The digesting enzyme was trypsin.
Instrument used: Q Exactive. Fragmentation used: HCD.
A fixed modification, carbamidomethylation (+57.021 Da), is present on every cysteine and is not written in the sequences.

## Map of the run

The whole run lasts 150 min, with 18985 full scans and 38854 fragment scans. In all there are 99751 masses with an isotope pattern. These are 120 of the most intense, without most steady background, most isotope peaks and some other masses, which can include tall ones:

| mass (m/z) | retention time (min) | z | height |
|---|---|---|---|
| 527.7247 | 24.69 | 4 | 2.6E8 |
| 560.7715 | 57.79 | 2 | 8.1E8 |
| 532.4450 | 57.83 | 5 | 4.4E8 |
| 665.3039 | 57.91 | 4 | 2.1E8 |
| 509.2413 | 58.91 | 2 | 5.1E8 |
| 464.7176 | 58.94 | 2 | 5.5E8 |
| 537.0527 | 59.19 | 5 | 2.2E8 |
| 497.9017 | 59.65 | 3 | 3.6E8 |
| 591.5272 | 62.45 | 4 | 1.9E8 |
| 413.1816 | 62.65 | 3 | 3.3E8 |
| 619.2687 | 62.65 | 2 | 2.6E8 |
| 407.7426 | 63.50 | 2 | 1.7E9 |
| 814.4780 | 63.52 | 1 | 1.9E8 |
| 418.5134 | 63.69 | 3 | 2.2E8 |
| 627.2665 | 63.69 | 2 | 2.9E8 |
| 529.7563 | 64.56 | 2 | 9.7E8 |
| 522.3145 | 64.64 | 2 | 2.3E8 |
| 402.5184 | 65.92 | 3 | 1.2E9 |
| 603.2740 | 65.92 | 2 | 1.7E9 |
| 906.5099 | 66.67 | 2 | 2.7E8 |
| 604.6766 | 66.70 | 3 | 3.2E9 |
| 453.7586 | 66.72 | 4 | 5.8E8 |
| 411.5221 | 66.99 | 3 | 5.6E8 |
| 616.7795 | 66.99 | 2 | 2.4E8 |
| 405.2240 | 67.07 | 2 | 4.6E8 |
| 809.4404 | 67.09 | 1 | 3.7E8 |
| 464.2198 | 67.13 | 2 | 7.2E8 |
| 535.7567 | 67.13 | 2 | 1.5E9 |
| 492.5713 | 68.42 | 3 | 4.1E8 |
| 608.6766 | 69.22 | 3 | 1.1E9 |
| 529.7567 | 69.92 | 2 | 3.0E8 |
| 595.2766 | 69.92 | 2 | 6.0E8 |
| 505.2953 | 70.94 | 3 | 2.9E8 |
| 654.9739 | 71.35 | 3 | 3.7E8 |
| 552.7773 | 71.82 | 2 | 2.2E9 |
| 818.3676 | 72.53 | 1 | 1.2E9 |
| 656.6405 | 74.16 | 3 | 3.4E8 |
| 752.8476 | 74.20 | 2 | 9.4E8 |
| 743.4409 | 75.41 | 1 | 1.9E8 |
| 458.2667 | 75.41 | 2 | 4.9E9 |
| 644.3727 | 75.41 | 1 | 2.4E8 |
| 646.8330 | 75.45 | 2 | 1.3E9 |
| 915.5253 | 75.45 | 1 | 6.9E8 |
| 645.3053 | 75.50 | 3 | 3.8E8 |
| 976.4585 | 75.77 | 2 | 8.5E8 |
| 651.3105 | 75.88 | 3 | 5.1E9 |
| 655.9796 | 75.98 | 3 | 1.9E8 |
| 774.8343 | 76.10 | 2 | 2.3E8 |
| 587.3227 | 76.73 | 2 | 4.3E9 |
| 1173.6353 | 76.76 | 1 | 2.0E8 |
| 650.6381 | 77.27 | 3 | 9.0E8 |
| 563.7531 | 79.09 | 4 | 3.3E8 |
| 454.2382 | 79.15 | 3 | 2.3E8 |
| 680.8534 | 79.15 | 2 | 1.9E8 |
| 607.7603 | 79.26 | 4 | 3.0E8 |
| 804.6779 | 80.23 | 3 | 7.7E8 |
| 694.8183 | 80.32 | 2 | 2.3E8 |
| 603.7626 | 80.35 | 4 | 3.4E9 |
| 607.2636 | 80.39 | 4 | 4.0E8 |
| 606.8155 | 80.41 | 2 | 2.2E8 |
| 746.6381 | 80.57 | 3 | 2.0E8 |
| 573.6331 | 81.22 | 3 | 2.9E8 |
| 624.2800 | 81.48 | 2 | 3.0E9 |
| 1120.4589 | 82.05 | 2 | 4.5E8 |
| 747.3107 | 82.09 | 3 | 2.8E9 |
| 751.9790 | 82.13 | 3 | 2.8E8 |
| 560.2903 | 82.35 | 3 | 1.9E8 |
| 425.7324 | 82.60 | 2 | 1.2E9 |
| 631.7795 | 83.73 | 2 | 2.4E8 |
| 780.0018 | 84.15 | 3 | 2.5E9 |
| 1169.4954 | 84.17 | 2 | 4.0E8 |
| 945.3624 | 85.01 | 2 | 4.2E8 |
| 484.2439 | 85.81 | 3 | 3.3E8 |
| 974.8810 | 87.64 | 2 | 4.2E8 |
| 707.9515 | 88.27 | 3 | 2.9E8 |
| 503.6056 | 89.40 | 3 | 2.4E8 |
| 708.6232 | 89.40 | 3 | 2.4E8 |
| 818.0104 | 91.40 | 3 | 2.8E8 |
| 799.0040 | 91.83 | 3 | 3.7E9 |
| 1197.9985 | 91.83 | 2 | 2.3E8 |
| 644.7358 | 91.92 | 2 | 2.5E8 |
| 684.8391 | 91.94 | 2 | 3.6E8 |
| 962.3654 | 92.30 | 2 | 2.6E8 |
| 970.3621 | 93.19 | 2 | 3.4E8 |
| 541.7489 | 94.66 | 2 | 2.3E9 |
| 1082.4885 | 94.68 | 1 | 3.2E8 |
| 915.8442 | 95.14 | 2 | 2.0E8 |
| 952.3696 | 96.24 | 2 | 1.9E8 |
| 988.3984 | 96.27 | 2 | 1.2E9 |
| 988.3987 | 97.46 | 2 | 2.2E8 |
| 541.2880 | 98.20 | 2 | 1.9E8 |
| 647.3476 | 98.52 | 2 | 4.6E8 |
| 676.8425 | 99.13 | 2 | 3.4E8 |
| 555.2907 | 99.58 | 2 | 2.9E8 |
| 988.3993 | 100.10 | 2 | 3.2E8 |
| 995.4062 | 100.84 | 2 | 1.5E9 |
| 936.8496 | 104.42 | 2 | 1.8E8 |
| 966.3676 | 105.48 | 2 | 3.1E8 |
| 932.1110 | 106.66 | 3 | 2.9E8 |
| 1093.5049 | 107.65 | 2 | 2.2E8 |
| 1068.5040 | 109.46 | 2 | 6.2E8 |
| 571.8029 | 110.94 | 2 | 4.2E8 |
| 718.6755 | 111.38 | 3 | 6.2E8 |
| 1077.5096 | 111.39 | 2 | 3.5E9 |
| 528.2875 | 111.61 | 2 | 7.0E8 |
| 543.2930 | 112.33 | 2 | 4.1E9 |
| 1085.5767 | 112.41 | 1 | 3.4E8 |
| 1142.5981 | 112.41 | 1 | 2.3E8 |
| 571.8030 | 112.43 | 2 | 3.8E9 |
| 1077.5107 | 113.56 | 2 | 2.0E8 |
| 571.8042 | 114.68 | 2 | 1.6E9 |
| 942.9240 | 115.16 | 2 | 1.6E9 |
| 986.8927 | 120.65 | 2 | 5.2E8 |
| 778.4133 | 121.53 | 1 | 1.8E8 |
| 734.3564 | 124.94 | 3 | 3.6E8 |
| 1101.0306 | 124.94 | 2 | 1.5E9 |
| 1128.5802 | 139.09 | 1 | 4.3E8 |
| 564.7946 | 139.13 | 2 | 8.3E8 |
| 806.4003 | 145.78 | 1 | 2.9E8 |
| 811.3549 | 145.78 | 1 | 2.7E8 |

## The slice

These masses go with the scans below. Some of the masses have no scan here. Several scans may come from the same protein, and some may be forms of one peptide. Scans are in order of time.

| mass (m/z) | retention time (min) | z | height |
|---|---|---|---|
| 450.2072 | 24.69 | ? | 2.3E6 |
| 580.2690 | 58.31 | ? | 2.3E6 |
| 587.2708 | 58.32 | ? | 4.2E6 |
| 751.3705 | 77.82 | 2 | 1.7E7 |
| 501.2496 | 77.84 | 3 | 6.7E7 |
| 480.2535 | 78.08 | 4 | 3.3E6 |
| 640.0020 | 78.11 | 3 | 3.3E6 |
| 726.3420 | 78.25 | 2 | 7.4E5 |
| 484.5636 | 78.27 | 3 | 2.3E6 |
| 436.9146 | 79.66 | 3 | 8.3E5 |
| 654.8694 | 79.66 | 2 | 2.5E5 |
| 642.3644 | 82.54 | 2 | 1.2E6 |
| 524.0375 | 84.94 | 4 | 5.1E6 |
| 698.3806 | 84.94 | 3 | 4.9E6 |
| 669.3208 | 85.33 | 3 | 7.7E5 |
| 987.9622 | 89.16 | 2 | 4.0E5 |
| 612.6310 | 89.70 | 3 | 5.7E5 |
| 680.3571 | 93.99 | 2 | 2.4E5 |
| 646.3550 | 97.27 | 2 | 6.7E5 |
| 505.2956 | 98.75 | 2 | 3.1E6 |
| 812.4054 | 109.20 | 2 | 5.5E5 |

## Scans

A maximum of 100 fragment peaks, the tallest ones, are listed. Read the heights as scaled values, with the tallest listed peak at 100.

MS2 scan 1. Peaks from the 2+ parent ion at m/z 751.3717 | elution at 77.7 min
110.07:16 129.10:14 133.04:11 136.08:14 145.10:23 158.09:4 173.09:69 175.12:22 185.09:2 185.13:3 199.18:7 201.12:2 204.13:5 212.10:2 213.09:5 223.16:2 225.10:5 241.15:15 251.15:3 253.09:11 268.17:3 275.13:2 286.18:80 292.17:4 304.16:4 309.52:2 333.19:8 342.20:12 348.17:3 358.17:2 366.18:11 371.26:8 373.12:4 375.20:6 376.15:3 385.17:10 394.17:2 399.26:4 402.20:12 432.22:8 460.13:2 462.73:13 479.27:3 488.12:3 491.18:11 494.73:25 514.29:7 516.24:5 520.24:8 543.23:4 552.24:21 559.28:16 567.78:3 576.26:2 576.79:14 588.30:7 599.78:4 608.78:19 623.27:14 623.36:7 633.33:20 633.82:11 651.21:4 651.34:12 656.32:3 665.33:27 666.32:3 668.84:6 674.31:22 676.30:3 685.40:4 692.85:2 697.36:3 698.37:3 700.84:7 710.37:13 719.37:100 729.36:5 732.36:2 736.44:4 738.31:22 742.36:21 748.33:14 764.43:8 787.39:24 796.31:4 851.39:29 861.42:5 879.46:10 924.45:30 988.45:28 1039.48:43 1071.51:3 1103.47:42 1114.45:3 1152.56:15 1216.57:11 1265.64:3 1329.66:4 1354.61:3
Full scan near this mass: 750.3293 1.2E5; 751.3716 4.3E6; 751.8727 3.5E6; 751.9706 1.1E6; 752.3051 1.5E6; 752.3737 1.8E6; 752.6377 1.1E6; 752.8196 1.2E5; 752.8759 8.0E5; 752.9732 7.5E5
Potential peptides: {"TALVT(+27.99)HLDTM(+15.99)AER": 0.90}
Marked peaks:
| m/z | ion |
|---|---|
| 175.12 | y1 |
| 304.16 | y2 |
| 375.20 | y3 |
| 738.31 | y6 |
| 851.39 | y7 |
| 988.45 | y8 |
| 494.73 | y8^2 |
| 1216.57 | y10 |
| 608.78 | y10^2 |
| 1329.66 | y11 |
| 665.33 | y11^2 |
| 700.84 | y12^2 |
| 173.09 | b2 |
| 286.18 | b3 |
| 514.29 | b5 |
| 651.34 | b6 |
| 764.43 | b7 |
| 879.46 | b8 |
| 158.09 | y1-NH3 |
| 358.17 | y3-NH3 |
| 559.28 | y5-CH4SO |
| 674.31 | y6-CH4SO |
| 787.39 | y7-CH4SO |
| 924.45 | y8-CH4SO |
| 462.73 | y8-CH4SO^2 |
| 1152.56 | y10-CH4SO |
| 576.79 | y10-CH4SO^2 |
| 599.78 | y10-H2O^2 |
| 656.32 | y11-H2O^2 |
| 668.84 | y12-CH4SO^2 |
| 268.17 | b3-H2O |
| 633.33 | b6-H2O |
| 145.10 | a2 |
| 623.36 | a6 |
| 719.37 | parent-CH4SO^2 |
| 742.36 | parent-H2O^2 |
| 185.13 | int. AL |
| 223.16 | int. HL-CO |
| 251.15 | int. HL |
| 342.20 | int. LVT(+27.99) |
| 110.07 | H immonium |

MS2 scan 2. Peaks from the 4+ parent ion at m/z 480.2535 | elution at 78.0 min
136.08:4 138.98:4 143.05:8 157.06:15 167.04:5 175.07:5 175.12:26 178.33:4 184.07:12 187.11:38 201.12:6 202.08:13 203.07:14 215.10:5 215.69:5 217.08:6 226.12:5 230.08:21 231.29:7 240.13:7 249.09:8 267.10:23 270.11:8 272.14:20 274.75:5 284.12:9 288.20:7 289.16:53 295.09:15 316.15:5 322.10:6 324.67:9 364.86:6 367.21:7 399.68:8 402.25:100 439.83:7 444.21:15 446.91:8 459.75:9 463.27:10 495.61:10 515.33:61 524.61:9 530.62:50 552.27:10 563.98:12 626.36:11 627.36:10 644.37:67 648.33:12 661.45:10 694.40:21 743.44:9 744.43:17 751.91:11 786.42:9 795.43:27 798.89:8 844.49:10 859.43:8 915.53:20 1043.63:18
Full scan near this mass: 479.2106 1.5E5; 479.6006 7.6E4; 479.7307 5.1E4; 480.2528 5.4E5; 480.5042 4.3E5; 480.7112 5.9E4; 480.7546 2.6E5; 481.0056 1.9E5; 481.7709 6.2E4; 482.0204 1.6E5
Potential peptides: {"NDVSDSDKKATIELLNR": 0.99}
Marked peaks:
| m/z | ion |
|---|---|
| 175.12 | y1 |
| 289.16 | y2 |
| 402.25 | y3 |
| 515.33 | y4 |
| 644.37 | y5 |
| 694.40 | y12^2 |
| 463.27 | y12^3 |
| 751.91 | y13^2 |
| 795.43 | y14^2 |
| 530.62 | y14^3 |
| 230.08 | b2 |
| 272.14 | y2-NH3 |
| 626.36 | y5-H2O |
| 786.42 | y14-H2O^2 |
| 202.08 | a2 |
| 175.07 | int. SD-CO |
| 187.11 | int. VS |
| 203.07 | int. SD |
| 215.10 | int. DV |

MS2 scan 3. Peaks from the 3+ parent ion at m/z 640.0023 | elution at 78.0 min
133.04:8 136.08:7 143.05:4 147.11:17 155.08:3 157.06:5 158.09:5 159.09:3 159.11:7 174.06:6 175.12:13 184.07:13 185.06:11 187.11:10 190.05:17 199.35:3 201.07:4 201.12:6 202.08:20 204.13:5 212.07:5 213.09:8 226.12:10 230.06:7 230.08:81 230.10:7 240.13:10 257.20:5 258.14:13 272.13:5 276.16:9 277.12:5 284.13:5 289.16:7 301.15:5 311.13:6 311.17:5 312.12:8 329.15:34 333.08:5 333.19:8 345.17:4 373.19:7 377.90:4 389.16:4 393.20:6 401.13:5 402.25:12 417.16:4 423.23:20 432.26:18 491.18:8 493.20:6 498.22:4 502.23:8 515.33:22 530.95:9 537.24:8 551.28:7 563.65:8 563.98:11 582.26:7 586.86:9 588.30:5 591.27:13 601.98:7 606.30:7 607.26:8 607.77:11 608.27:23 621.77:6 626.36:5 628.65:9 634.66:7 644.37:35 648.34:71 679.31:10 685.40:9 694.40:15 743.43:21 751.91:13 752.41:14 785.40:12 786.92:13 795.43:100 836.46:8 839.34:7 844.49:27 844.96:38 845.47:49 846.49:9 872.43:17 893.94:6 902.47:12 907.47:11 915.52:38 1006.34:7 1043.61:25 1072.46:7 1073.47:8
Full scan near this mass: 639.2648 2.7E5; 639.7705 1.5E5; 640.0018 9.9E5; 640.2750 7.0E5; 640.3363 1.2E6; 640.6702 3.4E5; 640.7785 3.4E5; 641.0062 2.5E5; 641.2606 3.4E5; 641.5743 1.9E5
The same neutral mass as scan 2, in a different charge state and at about the same time. The peaks in common include scan 2's y1, y2, y3, y4, y5, y12^2, y13^2 and y14^2.
Potential peptides: {"NDVSDSDKKATIELLNR": 0.99}
Marked peaks:
| m/z | ion |
|---|---|
| 175.12 | y1 |
| 289.16 | y2 |
| 402.25 | y3 |
| 515.33 | y4 |
| 644.37 | y5 |
| 694.40 | y12^2 |
| 751.91 | y13^2 |
| 795.43 | y14^2 |
| 844.96 | y15^2 |
| 563.65 | y15^3 |
| 902.47 | y16^2 |
| 230.08 | b2 |
| 329.15 | b3 |
| 158.09 | y1-NH3 |
| 272.13 | y2-NH3 |
| 626.36 | y5-H2O |
| 786.92 | y14-NH3^2 |
| 212.07 | b2-H2O |
| 311.13 | b3-H2O |
| 312.12 | b3-NH3 |
| 202.08 | a2 |
| 301.15 | a3 |
| 389.16 | int. VSDS |
| 417.16 | int. DVSD |
| 752.41 | y13^2 M+1 |
| 845.47 | y15^2 M+1 |

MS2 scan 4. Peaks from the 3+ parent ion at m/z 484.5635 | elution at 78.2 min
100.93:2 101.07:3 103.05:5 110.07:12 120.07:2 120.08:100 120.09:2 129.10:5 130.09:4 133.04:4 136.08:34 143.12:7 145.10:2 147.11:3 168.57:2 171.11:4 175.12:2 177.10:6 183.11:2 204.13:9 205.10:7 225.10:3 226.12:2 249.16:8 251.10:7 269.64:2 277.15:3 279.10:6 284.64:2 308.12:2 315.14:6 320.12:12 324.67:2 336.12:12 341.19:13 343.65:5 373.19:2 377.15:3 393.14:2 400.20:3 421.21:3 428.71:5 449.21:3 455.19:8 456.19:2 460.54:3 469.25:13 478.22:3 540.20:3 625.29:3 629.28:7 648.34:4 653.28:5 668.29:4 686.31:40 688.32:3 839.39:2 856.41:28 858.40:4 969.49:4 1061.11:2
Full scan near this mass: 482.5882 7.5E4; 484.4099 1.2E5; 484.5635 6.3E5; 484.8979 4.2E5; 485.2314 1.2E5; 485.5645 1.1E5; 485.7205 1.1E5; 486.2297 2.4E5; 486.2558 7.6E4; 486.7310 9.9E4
Potential peptides: {"FGDYLGIGCGAHGK": 0.99}
Marked peaks:
| m/z | ion |
|---|---|
| 147.11 | y1 |
| 204.13 | y2 |
| 341.19 | y3 |
| 469.25 | y5 |
| 629.28 | y6 |
| 315.14 | y6^2 |
| 686.31 | y7 |
| 343.65 | y7^2 |
| 400.20 | y8^2 |
| 856.41 | y9 |
| 428.71 | y9^2 |
| 969.49 | y10 |
| 205.10 | b2 |
| 320.12 | b3 |
| 129.10 | y1-H2O |
| 130.09 | y1-NH3 |
| 177.10 | a2 |
| 143.12 | int. LG-CO |
| 171.11 | int. LG |
| 249.16 | int. YL-CO |
| 251.10 | int. DY-CO |
| 277.15 | int. YL |
| 279.10 | int. DY |
| 336.12 | int. GDY |
| 449.21 | int. GDYL |
| 110.07 | H immonium |
| 120.08 | F immonium |
| 133.04 | C(cam) immonium |
| 136.08 | Y immonium |

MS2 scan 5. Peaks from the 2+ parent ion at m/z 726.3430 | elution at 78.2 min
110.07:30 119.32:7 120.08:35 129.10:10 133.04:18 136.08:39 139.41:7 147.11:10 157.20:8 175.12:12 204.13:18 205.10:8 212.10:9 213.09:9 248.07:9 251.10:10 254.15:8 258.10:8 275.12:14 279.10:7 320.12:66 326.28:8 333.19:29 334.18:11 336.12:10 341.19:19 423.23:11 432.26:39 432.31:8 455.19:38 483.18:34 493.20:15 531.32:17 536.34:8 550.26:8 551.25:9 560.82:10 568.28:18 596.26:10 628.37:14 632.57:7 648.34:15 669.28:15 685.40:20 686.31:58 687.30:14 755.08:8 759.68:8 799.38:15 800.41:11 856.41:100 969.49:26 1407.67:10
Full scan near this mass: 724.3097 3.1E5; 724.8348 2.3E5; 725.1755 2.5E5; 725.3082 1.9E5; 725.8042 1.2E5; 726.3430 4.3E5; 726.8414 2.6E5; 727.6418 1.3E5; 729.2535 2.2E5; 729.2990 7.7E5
The same neutral mass as scan 4, in a different charge state and at about the same time. Shared peaks include scan 4's b2, b3, y1, y2, y3, y7, y9 and y10.
Potential peptides: {"FGDYLGIGCGAHGK": 0.99}
Marked peaks:
| m/z | ion |
|---|---|
| 147.11 | y1 |
| 204.13 | y2 |
| 341.19 | y3 |
| 686.31 | y7 |
| 799.38 | y8 |
| 856.41 | y9 |
| 969.49 | y10 |
| 205.10 | b2 |
| 320.12 | b3 |
| 483.18 | b4 |
| 129.10 | y1-H2O |
| 669.28 | y7-NH3 |
| 455.19 | a4 |
| 251.10 | int. DY-CO |
| 279.10 | int. DY |
| 336.12 | int. GDY |
| 110.07 | H immonium |
| 120.08 | F immonium |
| 133.04 | C(cam) immonium |
| 136.08 | Y immonium |

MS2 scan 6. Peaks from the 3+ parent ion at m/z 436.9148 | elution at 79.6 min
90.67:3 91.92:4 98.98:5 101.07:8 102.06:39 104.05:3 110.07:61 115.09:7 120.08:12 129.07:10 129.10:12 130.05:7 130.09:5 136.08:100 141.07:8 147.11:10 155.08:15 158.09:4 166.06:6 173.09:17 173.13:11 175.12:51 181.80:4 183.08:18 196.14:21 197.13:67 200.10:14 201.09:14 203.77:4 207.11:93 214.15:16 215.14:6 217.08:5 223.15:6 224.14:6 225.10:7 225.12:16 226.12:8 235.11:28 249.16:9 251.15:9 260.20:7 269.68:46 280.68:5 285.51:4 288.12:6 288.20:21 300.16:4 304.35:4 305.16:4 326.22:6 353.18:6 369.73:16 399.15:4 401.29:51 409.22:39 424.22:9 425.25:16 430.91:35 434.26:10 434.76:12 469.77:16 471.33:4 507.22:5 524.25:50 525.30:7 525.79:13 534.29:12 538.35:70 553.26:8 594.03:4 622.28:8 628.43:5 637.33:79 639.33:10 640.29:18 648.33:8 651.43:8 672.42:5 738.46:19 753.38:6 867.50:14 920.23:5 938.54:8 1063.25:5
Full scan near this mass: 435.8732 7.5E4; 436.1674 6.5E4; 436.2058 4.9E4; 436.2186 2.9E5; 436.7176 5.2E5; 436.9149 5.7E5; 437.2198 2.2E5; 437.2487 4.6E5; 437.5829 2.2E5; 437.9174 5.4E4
Potential peptides: {"QLEAESIHIIR": 0.99}
Marked peaks:
| m/z | ion |
|---|---|
| 175.12 | y1 |
| 288.20 | y2 |
| 401.29 | y3 |
| 538.35 | y4 |
| 269.68 | y4^2 |
| 651.43 | y5 |
| 326.22 | y5^2 |
| 738.46 | y6 |
| 369.73 | y6^2 |
| 867.50 | y7 |
| 434.26 | y7^2 |
| 938.54 | y8 |
| 469.77 | y8^2 |
| 534.29 | y9^2 |
| 158.09 | y1-NH3 |
| 425.25 | y7-H2O^2 |
| 224.14 | b2-H2O |
| 225.12 | b2-NH3 |
| 353.18 | b3-H2O |
| 424.22 | b4-H2O |
| 553.26 | b5-H2O |
| 640.29 | b6-H2O |
| 753.38 | b7-H2O |
| 101.07 | a1 |
| 214.15 | a2 |
| 430.91 | parent-H2O^3 |
| 288.12 | int. AES |
| 102.06 | E immonium |
| 110.07 | H immonium |

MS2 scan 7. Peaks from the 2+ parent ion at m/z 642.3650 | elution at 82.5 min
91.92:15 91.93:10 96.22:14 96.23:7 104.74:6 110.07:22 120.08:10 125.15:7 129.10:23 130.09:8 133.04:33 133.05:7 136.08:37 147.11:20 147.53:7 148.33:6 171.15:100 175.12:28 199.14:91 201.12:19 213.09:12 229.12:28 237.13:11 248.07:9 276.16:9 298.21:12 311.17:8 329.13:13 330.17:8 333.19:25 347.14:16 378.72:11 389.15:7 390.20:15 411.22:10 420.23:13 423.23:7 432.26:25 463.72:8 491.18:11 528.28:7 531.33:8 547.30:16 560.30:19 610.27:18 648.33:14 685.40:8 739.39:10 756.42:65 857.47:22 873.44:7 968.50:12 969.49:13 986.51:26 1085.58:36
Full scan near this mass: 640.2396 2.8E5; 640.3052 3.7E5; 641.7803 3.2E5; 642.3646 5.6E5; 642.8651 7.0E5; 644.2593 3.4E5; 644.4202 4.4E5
Potential peptides: unknown

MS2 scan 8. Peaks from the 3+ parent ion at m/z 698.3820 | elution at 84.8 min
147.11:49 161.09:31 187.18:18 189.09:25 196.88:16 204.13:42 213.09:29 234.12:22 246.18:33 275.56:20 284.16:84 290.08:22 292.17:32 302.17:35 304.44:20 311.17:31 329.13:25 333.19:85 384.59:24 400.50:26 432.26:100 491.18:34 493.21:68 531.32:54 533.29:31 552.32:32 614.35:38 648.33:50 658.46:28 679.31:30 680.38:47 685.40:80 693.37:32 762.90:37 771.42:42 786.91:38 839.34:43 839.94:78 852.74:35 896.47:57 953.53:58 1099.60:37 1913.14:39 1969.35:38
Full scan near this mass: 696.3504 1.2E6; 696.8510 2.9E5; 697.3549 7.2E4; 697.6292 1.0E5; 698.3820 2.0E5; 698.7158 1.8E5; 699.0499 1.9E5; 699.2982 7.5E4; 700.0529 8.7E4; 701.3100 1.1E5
Potential peptides: {"STLIHQGEKAETLYYIVK": 0.99}
Marked peaks:
| m/z | ion |
|---|---|
| 147.11 | y1 |
| 246.18 | y2 |
| 685.40 | y5 |
| 1099.60 | y9 |
| 614.35 | y10^2 |
| 771.42 | y13^2 |
| 839.94 | y14^2 |
| 896.47 | y15^2 |
| 189.09 | b2 |
| 302.17 | b3 |
| 552.32 | b5 |
| 680.38 | b6 |
| 533.29 | b10^2 |
| 648.33 | b12^2 |
| 762.90 | y13-NH3^2 |
| 284.16 | b3-H2O |
| 161.09 | a2 |

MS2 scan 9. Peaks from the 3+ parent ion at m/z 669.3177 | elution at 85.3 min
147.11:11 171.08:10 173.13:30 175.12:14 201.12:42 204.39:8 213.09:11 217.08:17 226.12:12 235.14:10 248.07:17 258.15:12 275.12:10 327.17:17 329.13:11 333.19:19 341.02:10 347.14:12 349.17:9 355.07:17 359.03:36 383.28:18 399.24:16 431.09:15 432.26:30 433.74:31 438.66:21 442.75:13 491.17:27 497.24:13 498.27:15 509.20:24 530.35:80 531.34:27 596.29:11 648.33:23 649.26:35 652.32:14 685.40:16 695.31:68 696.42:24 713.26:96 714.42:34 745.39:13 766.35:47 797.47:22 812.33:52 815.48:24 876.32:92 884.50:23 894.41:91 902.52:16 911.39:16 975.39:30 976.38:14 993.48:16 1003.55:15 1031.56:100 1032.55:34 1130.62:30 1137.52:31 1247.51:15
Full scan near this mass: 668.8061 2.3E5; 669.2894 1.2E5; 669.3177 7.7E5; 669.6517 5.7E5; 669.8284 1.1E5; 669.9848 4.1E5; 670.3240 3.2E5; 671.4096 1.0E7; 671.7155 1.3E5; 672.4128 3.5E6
Potential peptides: {"RIIFPSTSEVYGM(+15.99)CSDK": 0.99}
Marked peaks:
| m/z | ion |
|---|---|
| 147.11 | y1 |
| 349.17 | y3 |
| 509.20 | y4 |
| 713.26 | y6 |
| 876.32 | y7 |
| 438.66 | y7^2 |
| 975.39 | y8 |
| 812.33 | y14^2 |
| 383.28 | b3 |
| 530.35 | b4 |
| 714.42 | b6 |
| 815.48 | b7 |
| 902.52 | b8 |
| 1031.56 | b9 |
| 1130.62 | b10 |
| 649.26 | y6-CH4SO |
| 911.39 | y8-CH4SO |
| 696.42 | b6-H2O |
| 797.47 | b7-H2O |
| 399.24 | b7-H2O^2 |
| 884.50 | b8-H2O |
| 442.75 | b8-H2O^2 |
| 1003.55 | a9 |
| 217.08 | int. SE |
| 248.07 | int. CS |

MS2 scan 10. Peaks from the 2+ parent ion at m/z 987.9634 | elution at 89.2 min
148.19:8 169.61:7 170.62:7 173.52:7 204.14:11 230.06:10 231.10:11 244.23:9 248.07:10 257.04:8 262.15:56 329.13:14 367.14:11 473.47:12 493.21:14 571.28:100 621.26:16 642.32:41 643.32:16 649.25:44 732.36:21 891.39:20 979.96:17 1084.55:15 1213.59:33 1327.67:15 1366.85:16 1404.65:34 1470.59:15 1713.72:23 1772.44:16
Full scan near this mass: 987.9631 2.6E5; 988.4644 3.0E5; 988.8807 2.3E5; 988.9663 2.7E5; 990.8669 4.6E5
Potential peptides: {"(-17.03)-QGADFFIETQNVAPPDSR": 0.90}
Marked peaks:
| m/z | ion |
|---|---|
| 262.15 | y2 |
| 571.28 | y5 |
| 642.32 | y6 |
| 1084.55 | y10 |
| 1213.59 | y11 |
| 649.25 | b6 |
| 891.39 | b8 |
| 1404.65 | b13 |
| 231.10 | int. ET |

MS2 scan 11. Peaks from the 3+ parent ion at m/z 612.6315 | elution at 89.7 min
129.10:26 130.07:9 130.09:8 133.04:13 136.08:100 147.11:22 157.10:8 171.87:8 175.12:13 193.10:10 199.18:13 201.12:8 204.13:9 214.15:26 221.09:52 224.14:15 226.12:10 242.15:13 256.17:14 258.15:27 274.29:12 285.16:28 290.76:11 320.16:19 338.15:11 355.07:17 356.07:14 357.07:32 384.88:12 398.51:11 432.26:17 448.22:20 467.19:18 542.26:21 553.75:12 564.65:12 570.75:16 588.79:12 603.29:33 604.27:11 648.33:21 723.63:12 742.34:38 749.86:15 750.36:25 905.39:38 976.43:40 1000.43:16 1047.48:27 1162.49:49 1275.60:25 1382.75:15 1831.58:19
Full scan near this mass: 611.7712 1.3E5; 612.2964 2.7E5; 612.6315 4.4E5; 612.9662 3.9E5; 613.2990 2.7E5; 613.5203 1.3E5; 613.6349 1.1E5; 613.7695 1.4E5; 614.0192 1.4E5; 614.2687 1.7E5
Potential peptides: {"YGVQLIDAAYEAHEEK": 0.99}
Marked peaks:
| m/z | ion |
|---|---|
| 147.11 | y1 |
| 542.26 | y4 |
| 742.34 | y6 |
| 905.39 | y7 |
| 976.43 | y8 |
| 1047.48 | y9 |
| 1162.49 | y10 |
| 1275.60 | y11 |
| 221.09 | b2 |
| 320.16 | b3 |
| 448.22 | b4 |
| 129.10 | y1-H2O |
| 130.09 | y1-NH3 |
| 258.15 | y2-H2O |
| 749.86 | y13-H2O^2 |
| 750.36 | y13-NH3^2 |
| 193.10 | a2 |
| 157.10 | int. GV |
| 214.15 | int. QL-CO |
| 242.15 | int. QL |
| 285.16 | int. GVQ |
| 338.15 | int. EAH |
| 467.19 | int. EAHE |
| 136.08 | Y immonium |

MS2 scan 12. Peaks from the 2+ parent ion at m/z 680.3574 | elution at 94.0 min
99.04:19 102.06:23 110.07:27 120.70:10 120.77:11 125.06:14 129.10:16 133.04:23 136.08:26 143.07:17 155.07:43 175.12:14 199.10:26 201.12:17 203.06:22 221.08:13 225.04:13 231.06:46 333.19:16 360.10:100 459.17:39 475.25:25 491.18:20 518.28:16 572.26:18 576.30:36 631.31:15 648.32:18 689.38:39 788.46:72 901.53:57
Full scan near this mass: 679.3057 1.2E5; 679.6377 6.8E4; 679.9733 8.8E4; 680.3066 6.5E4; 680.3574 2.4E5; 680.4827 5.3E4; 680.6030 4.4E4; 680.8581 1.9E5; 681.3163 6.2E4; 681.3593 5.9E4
Potential peptides: {"DDEVIVLTGK(+27.99)DK": 0.80}
Marked peaks:
| m/z | ion |
|---|---|
| 475.25 | y4 |
| 576.30 | y5 |
| 689.38 | y6 |
| 788.46 | y7 |
| 901.53 | y8 |
| 231.06 | b2 |
| 360.10 | b3 |
| 459.17 | b4 |
| 572.26 | b5 |
| 129.10 | y1-H2O |
| 203.06 | a2 |
| 102.06 | E immonium |

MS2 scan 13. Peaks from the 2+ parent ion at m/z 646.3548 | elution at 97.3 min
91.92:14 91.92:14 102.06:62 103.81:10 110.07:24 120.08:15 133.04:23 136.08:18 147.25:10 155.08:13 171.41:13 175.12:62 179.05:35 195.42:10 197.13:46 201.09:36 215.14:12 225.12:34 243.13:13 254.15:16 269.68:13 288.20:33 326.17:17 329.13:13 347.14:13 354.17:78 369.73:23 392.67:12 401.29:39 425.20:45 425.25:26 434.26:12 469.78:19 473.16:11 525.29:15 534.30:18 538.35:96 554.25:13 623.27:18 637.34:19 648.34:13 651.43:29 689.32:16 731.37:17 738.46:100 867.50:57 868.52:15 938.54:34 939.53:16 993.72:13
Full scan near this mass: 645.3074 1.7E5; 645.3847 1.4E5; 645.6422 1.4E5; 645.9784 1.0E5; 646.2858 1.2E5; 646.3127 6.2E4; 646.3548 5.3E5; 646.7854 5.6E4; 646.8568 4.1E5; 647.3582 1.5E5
Compared with scan 6, this peptide measures about 17.03 Da lighter. The peaks in common include that scan's y5, y6, y6^2, y7, y7^2, y8, y8^2 and y9^2.
Potential peptides: {"(-17.03)-QLEAESIHIIR": 0.99}
Marked peaks:
| m/z | ion |
|---|---|
| 175.12 | y1 |
| 288.20 | y2 |
| 401.29 | y3 |
| 538.35 | y4 |
| 651.43 | y5 |
| 738.46 | y6 |
| 369.73 | y6^2 |
| 867.50 | y7 |
| 434.26 | y7^2 |
| 938.54 | y8 |
| 469.78 | y8^2 |
| 534.30 | y9^2 |
| 225.12 | b2 |
| 354.17 | b3 |
| 425.20 | b4 |
| 554.25 | b5 |
| 425.25 | y7-H2O^2 |
| 525.29 | y9-H2O^2 |
| 623.27 | b6-H2O |
| 197.13 | a2 |
| 326.17 | a3 |
| 637.34 | parent-H2O^2 |
| 201.09 | int. EA |
| 215.14 | int. LE-CO |
| 243.13 | int. LE |
| 102.06 | E immonium |
| 110.07 | H immonium |

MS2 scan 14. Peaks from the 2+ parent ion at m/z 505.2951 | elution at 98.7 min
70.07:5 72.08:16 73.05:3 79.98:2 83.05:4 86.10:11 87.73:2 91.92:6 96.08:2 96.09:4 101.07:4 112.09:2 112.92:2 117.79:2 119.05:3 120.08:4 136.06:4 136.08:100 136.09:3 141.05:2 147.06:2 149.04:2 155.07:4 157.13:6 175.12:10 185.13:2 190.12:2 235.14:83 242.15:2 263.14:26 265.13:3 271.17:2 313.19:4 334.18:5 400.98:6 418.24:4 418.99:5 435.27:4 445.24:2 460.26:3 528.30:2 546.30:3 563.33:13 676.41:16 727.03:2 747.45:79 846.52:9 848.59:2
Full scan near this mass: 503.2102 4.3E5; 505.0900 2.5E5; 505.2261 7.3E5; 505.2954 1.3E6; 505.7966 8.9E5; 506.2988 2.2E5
Potential peptides: {"YVALQFLR": 0.99}
Marked peaks:
| m/z | ion |
|---|---|
| 175.12 | y1 |
| 435.27 | y3 |
| 563.33 | y4 |
| 676.41 | y5 |
| 747.45 | y6 |
| 846.52 | y7 |
| 263.14 | b2 |
| 334.18 | b3 |
| 271.17 | y2-NH3 |
| 418.24 | y3-NH3 |
| 546.30 | y4-NH3 |
| 235.14 | a2 |
| 157.13 | int. AL-CO |
| 185.13 | int. AL |
| 242.15 | int. LQ |
| 313.19 | int. ALQ |
| 460.26 | int. ALQF |
| 72.08 | V immonium |
| 86.10 | L/I immonium |
| 101.07 | Q immonium |
| 112.09 | R-NH3 immonium |
| 120.08 | F immonium |
| 136.08 | Y immonium |

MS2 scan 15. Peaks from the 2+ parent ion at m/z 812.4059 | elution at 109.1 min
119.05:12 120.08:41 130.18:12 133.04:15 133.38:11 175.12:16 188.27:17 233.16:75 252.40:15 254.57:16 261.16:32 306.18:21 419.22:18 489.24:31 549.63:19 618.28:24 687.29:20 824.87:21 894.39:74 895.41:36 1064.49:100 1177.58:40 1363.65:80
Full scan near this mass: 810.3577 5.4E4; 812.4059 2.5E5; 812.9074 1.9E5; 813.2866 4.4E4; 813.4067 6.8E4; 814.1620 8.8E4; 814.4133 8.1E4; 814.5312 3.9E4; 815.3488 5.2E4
Potential peptides: {"FIGELGLFEEGQER": 0.99}
Marked peaks:
| m/z | ion |
|---|---|
| 175.12 | y1 |
| 489.24 | y4 |
| 618.28 | y5 |
| 894.39 | y7 |
| 1064.49 | y9 |
| 1177.58 | y10 |
| 1363.65 | y12 |
| 261.16 | b2 |
| 233.16 | a2 |
| 120.08 | F immonium |

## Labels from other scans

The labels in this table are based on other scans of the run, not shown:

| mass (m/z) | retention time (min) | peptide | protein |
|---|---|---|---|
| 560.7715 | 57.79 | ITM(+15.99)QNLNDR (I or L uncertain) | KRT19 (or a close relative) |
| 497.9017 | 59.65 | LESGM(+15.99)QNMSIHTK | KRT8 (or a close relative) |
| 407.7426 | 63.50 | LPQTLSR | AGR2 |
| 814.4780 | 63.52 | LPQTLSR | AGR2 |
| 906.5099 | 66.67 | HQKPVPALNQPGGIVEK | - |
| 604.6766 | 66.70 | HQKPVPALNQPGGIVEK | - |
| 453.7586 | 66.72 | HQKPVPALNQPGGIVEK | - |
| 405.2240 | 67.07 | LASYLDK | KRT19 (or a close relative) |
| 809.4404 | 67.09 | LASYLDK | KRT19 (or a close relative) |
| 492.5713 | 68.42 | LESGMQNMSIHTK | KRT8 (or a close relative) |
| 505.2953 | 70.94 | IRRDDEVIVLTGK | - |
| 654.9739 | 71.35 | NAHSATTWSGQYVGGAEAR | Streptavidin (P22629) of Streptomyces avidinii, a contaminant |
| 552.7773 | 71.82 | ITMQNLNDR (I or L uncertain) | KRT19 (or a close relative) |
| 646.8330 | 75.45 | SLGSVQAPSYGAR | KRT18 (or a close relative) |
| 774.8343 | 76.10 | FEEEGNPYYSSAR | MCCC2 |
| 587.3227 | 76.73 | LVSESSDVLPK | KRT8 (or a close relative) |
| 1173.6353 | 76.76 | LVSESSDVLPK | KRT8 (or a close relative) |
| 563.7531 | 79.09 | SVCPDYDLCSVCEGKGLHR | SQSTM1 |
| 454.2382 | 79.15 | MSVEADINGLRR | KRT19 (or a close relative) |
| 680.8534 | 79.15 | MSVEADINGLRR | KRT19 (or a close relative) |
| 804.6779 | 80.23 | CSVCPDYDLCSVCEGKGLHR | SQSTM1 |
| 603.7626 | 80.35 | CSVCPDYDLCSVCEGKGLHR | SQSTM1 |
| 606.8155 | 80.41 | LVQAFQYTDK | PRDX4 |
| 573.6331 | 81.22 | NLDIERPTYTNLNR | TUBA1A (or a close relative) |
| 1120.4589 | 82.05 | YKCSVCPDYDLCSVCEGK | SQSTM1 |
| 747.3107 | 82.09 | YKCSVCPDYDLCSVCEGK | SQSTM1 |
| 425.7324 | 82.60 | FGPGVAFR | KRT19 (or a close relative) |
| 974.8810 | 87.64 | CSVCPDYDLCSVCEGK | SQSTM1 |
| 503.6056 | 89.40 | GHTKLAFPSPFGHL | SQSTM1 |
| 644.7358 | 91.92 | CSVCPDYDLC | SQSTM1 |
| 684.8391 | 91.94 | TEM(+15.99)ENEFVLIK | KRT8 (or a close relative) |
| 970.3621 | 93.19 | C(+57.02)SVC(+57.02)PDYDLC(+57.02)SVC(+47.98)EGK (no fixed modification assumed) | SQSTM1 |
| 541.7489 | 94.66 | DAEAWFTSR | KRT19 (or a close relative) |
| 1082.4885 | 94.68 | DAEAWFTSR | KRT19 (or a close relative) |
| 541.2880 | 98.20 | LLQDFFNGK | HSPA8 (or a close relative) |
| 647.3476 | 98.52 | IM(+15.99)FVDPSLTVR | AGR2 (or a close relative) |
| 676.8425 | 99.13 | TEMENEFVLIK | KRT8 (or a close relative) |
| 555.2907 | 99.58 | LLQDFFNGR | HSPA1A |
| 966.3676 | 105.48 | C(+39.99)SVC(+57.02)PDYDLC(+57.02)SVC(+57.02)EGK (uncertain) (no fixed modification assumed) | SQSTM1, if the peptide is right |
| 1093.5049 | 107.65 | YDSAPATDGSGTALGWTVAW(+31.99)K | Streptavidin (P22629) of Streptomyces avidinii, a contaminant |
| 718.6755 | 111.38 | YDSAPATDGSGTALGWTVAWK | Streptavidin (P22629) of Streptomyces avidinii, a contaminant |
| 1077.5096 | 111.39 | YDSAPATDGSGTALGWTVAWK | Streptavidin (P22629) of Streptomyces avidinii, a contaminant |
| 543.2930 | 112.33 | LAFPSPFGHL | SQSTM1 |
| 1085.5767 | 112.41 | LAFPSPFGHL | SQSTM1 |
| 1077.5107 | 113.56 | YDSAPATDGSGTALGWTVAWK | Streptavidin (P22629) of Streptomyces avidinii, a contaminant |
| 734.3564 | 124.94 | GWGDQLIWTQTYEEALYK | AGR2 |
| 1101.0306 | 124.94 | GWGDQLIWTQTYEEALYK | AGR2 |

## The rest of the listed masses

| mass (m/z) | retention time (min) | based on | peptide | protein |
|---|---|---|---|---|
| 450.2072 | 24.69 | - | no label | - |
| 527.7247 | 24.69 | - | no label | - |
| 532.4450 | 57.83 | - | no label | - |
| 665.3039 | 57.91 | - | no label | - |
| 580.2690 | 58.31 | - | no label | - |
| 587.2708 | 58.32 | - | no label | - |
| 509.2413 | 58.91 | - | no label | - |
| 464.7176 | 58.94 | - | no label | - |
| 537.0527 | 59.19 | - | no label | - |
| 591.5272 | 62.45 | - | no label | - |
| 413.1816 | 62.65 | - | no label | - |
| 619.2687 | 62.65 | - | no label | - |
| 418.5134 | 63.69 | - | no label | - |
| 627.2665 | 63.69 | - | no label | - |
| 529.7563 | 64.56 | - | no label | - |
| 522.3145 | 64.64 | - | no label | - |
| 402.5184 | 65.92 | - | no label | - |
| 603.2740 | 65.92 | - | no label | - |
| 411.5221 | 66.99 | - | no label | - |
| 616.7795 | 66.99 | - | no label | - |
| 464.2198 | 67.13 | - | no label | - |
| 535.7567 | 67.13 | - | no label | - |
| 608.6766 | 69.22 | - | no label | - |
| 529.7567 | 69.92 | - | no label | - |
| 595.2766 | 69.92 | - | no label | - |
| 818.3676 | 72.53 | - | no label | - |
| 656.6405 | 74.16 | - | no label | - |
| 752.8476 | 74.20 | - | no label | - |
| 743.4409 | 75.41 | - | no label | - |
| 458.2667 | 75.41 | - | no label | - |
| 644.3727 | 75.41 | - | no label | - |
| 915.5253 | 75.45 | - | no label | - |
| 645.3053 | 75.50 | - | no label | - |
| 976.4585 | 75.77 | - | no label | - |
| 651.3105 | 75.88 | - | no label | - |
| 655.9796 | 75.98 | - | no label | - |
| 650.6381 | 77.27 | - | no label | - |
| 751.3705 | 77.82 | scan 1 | TALVT(+27.99)HLDTM(+15.99)AER | - |
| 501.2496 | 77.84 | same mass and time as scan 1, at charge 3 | TALVT(+27.99)HLDTM(+15.99)AER | - |
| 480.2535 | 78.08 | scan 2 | NDVSDSDKKATIELLNR | - |
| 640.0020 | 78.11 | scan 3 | NDVSDSDKKATIELLNR | - |
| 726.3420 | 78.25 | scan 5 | FGDYLGIGCGAHGK | - |
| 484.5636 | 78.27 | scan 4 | FGDYLGIGCGAHGK | - |
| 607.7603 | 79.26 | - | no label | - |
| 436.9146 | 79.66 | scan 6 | QLEAESIHIIR | - |
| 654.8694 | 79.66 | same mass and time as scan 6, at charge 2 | QLEAESIHIIR | - |
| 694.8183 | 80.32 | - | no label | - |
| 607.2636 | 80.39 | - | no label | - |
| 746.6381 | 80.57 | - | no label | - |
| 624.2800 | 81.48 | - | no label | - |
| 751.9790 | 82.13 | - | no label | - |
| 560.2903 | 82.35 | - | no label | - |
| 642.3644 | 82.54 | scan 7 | no label | - |
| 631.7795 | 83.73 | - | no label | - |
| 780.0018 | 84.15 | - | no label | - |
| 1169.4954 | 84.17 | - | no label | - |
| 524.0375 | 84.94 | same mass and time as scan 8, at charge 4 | STLIHQGEKAETLYYIVK | - |
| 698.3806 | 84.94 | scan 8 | STLIHQGEKAETLYYIVK | - |
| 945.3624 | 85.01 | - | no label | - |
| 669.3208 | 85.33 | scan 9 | RIIFPSTSEVYGM(+15.99)CSDK | - |
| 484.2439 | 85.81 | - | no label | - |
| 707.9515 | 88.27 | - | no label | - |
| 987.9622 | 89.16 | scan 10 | (-17.03)-QGADFFIETQNVAPPDSR | - |
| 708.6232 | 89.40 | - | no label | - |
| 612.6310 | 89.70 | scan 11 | YGVQLIDAAYEAHEEK | - |
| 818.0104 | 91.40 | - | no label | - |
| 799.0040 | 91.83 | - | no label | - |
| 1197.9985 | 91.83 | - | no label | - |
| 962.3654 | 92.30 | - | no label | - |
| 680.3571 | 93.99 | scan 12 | DDEVIVLTGK(+27.99)DK (uncertain) | - |
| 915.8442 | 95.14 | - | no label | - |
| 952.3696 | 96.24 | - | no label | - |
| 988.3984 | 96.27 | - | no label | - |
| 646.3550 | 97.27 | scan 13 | (-17.03)-QLEAESIHIIR | - |
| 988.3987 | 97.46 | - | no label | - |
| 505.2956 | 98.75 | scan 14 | YVALQFLR | - |
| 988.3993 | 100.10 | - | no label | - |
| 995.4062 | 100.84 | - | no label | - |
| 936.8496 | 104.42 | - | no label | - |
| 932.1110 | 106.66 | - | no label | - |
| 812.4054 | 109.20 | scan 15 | FIGELGLFEEGQER | - |
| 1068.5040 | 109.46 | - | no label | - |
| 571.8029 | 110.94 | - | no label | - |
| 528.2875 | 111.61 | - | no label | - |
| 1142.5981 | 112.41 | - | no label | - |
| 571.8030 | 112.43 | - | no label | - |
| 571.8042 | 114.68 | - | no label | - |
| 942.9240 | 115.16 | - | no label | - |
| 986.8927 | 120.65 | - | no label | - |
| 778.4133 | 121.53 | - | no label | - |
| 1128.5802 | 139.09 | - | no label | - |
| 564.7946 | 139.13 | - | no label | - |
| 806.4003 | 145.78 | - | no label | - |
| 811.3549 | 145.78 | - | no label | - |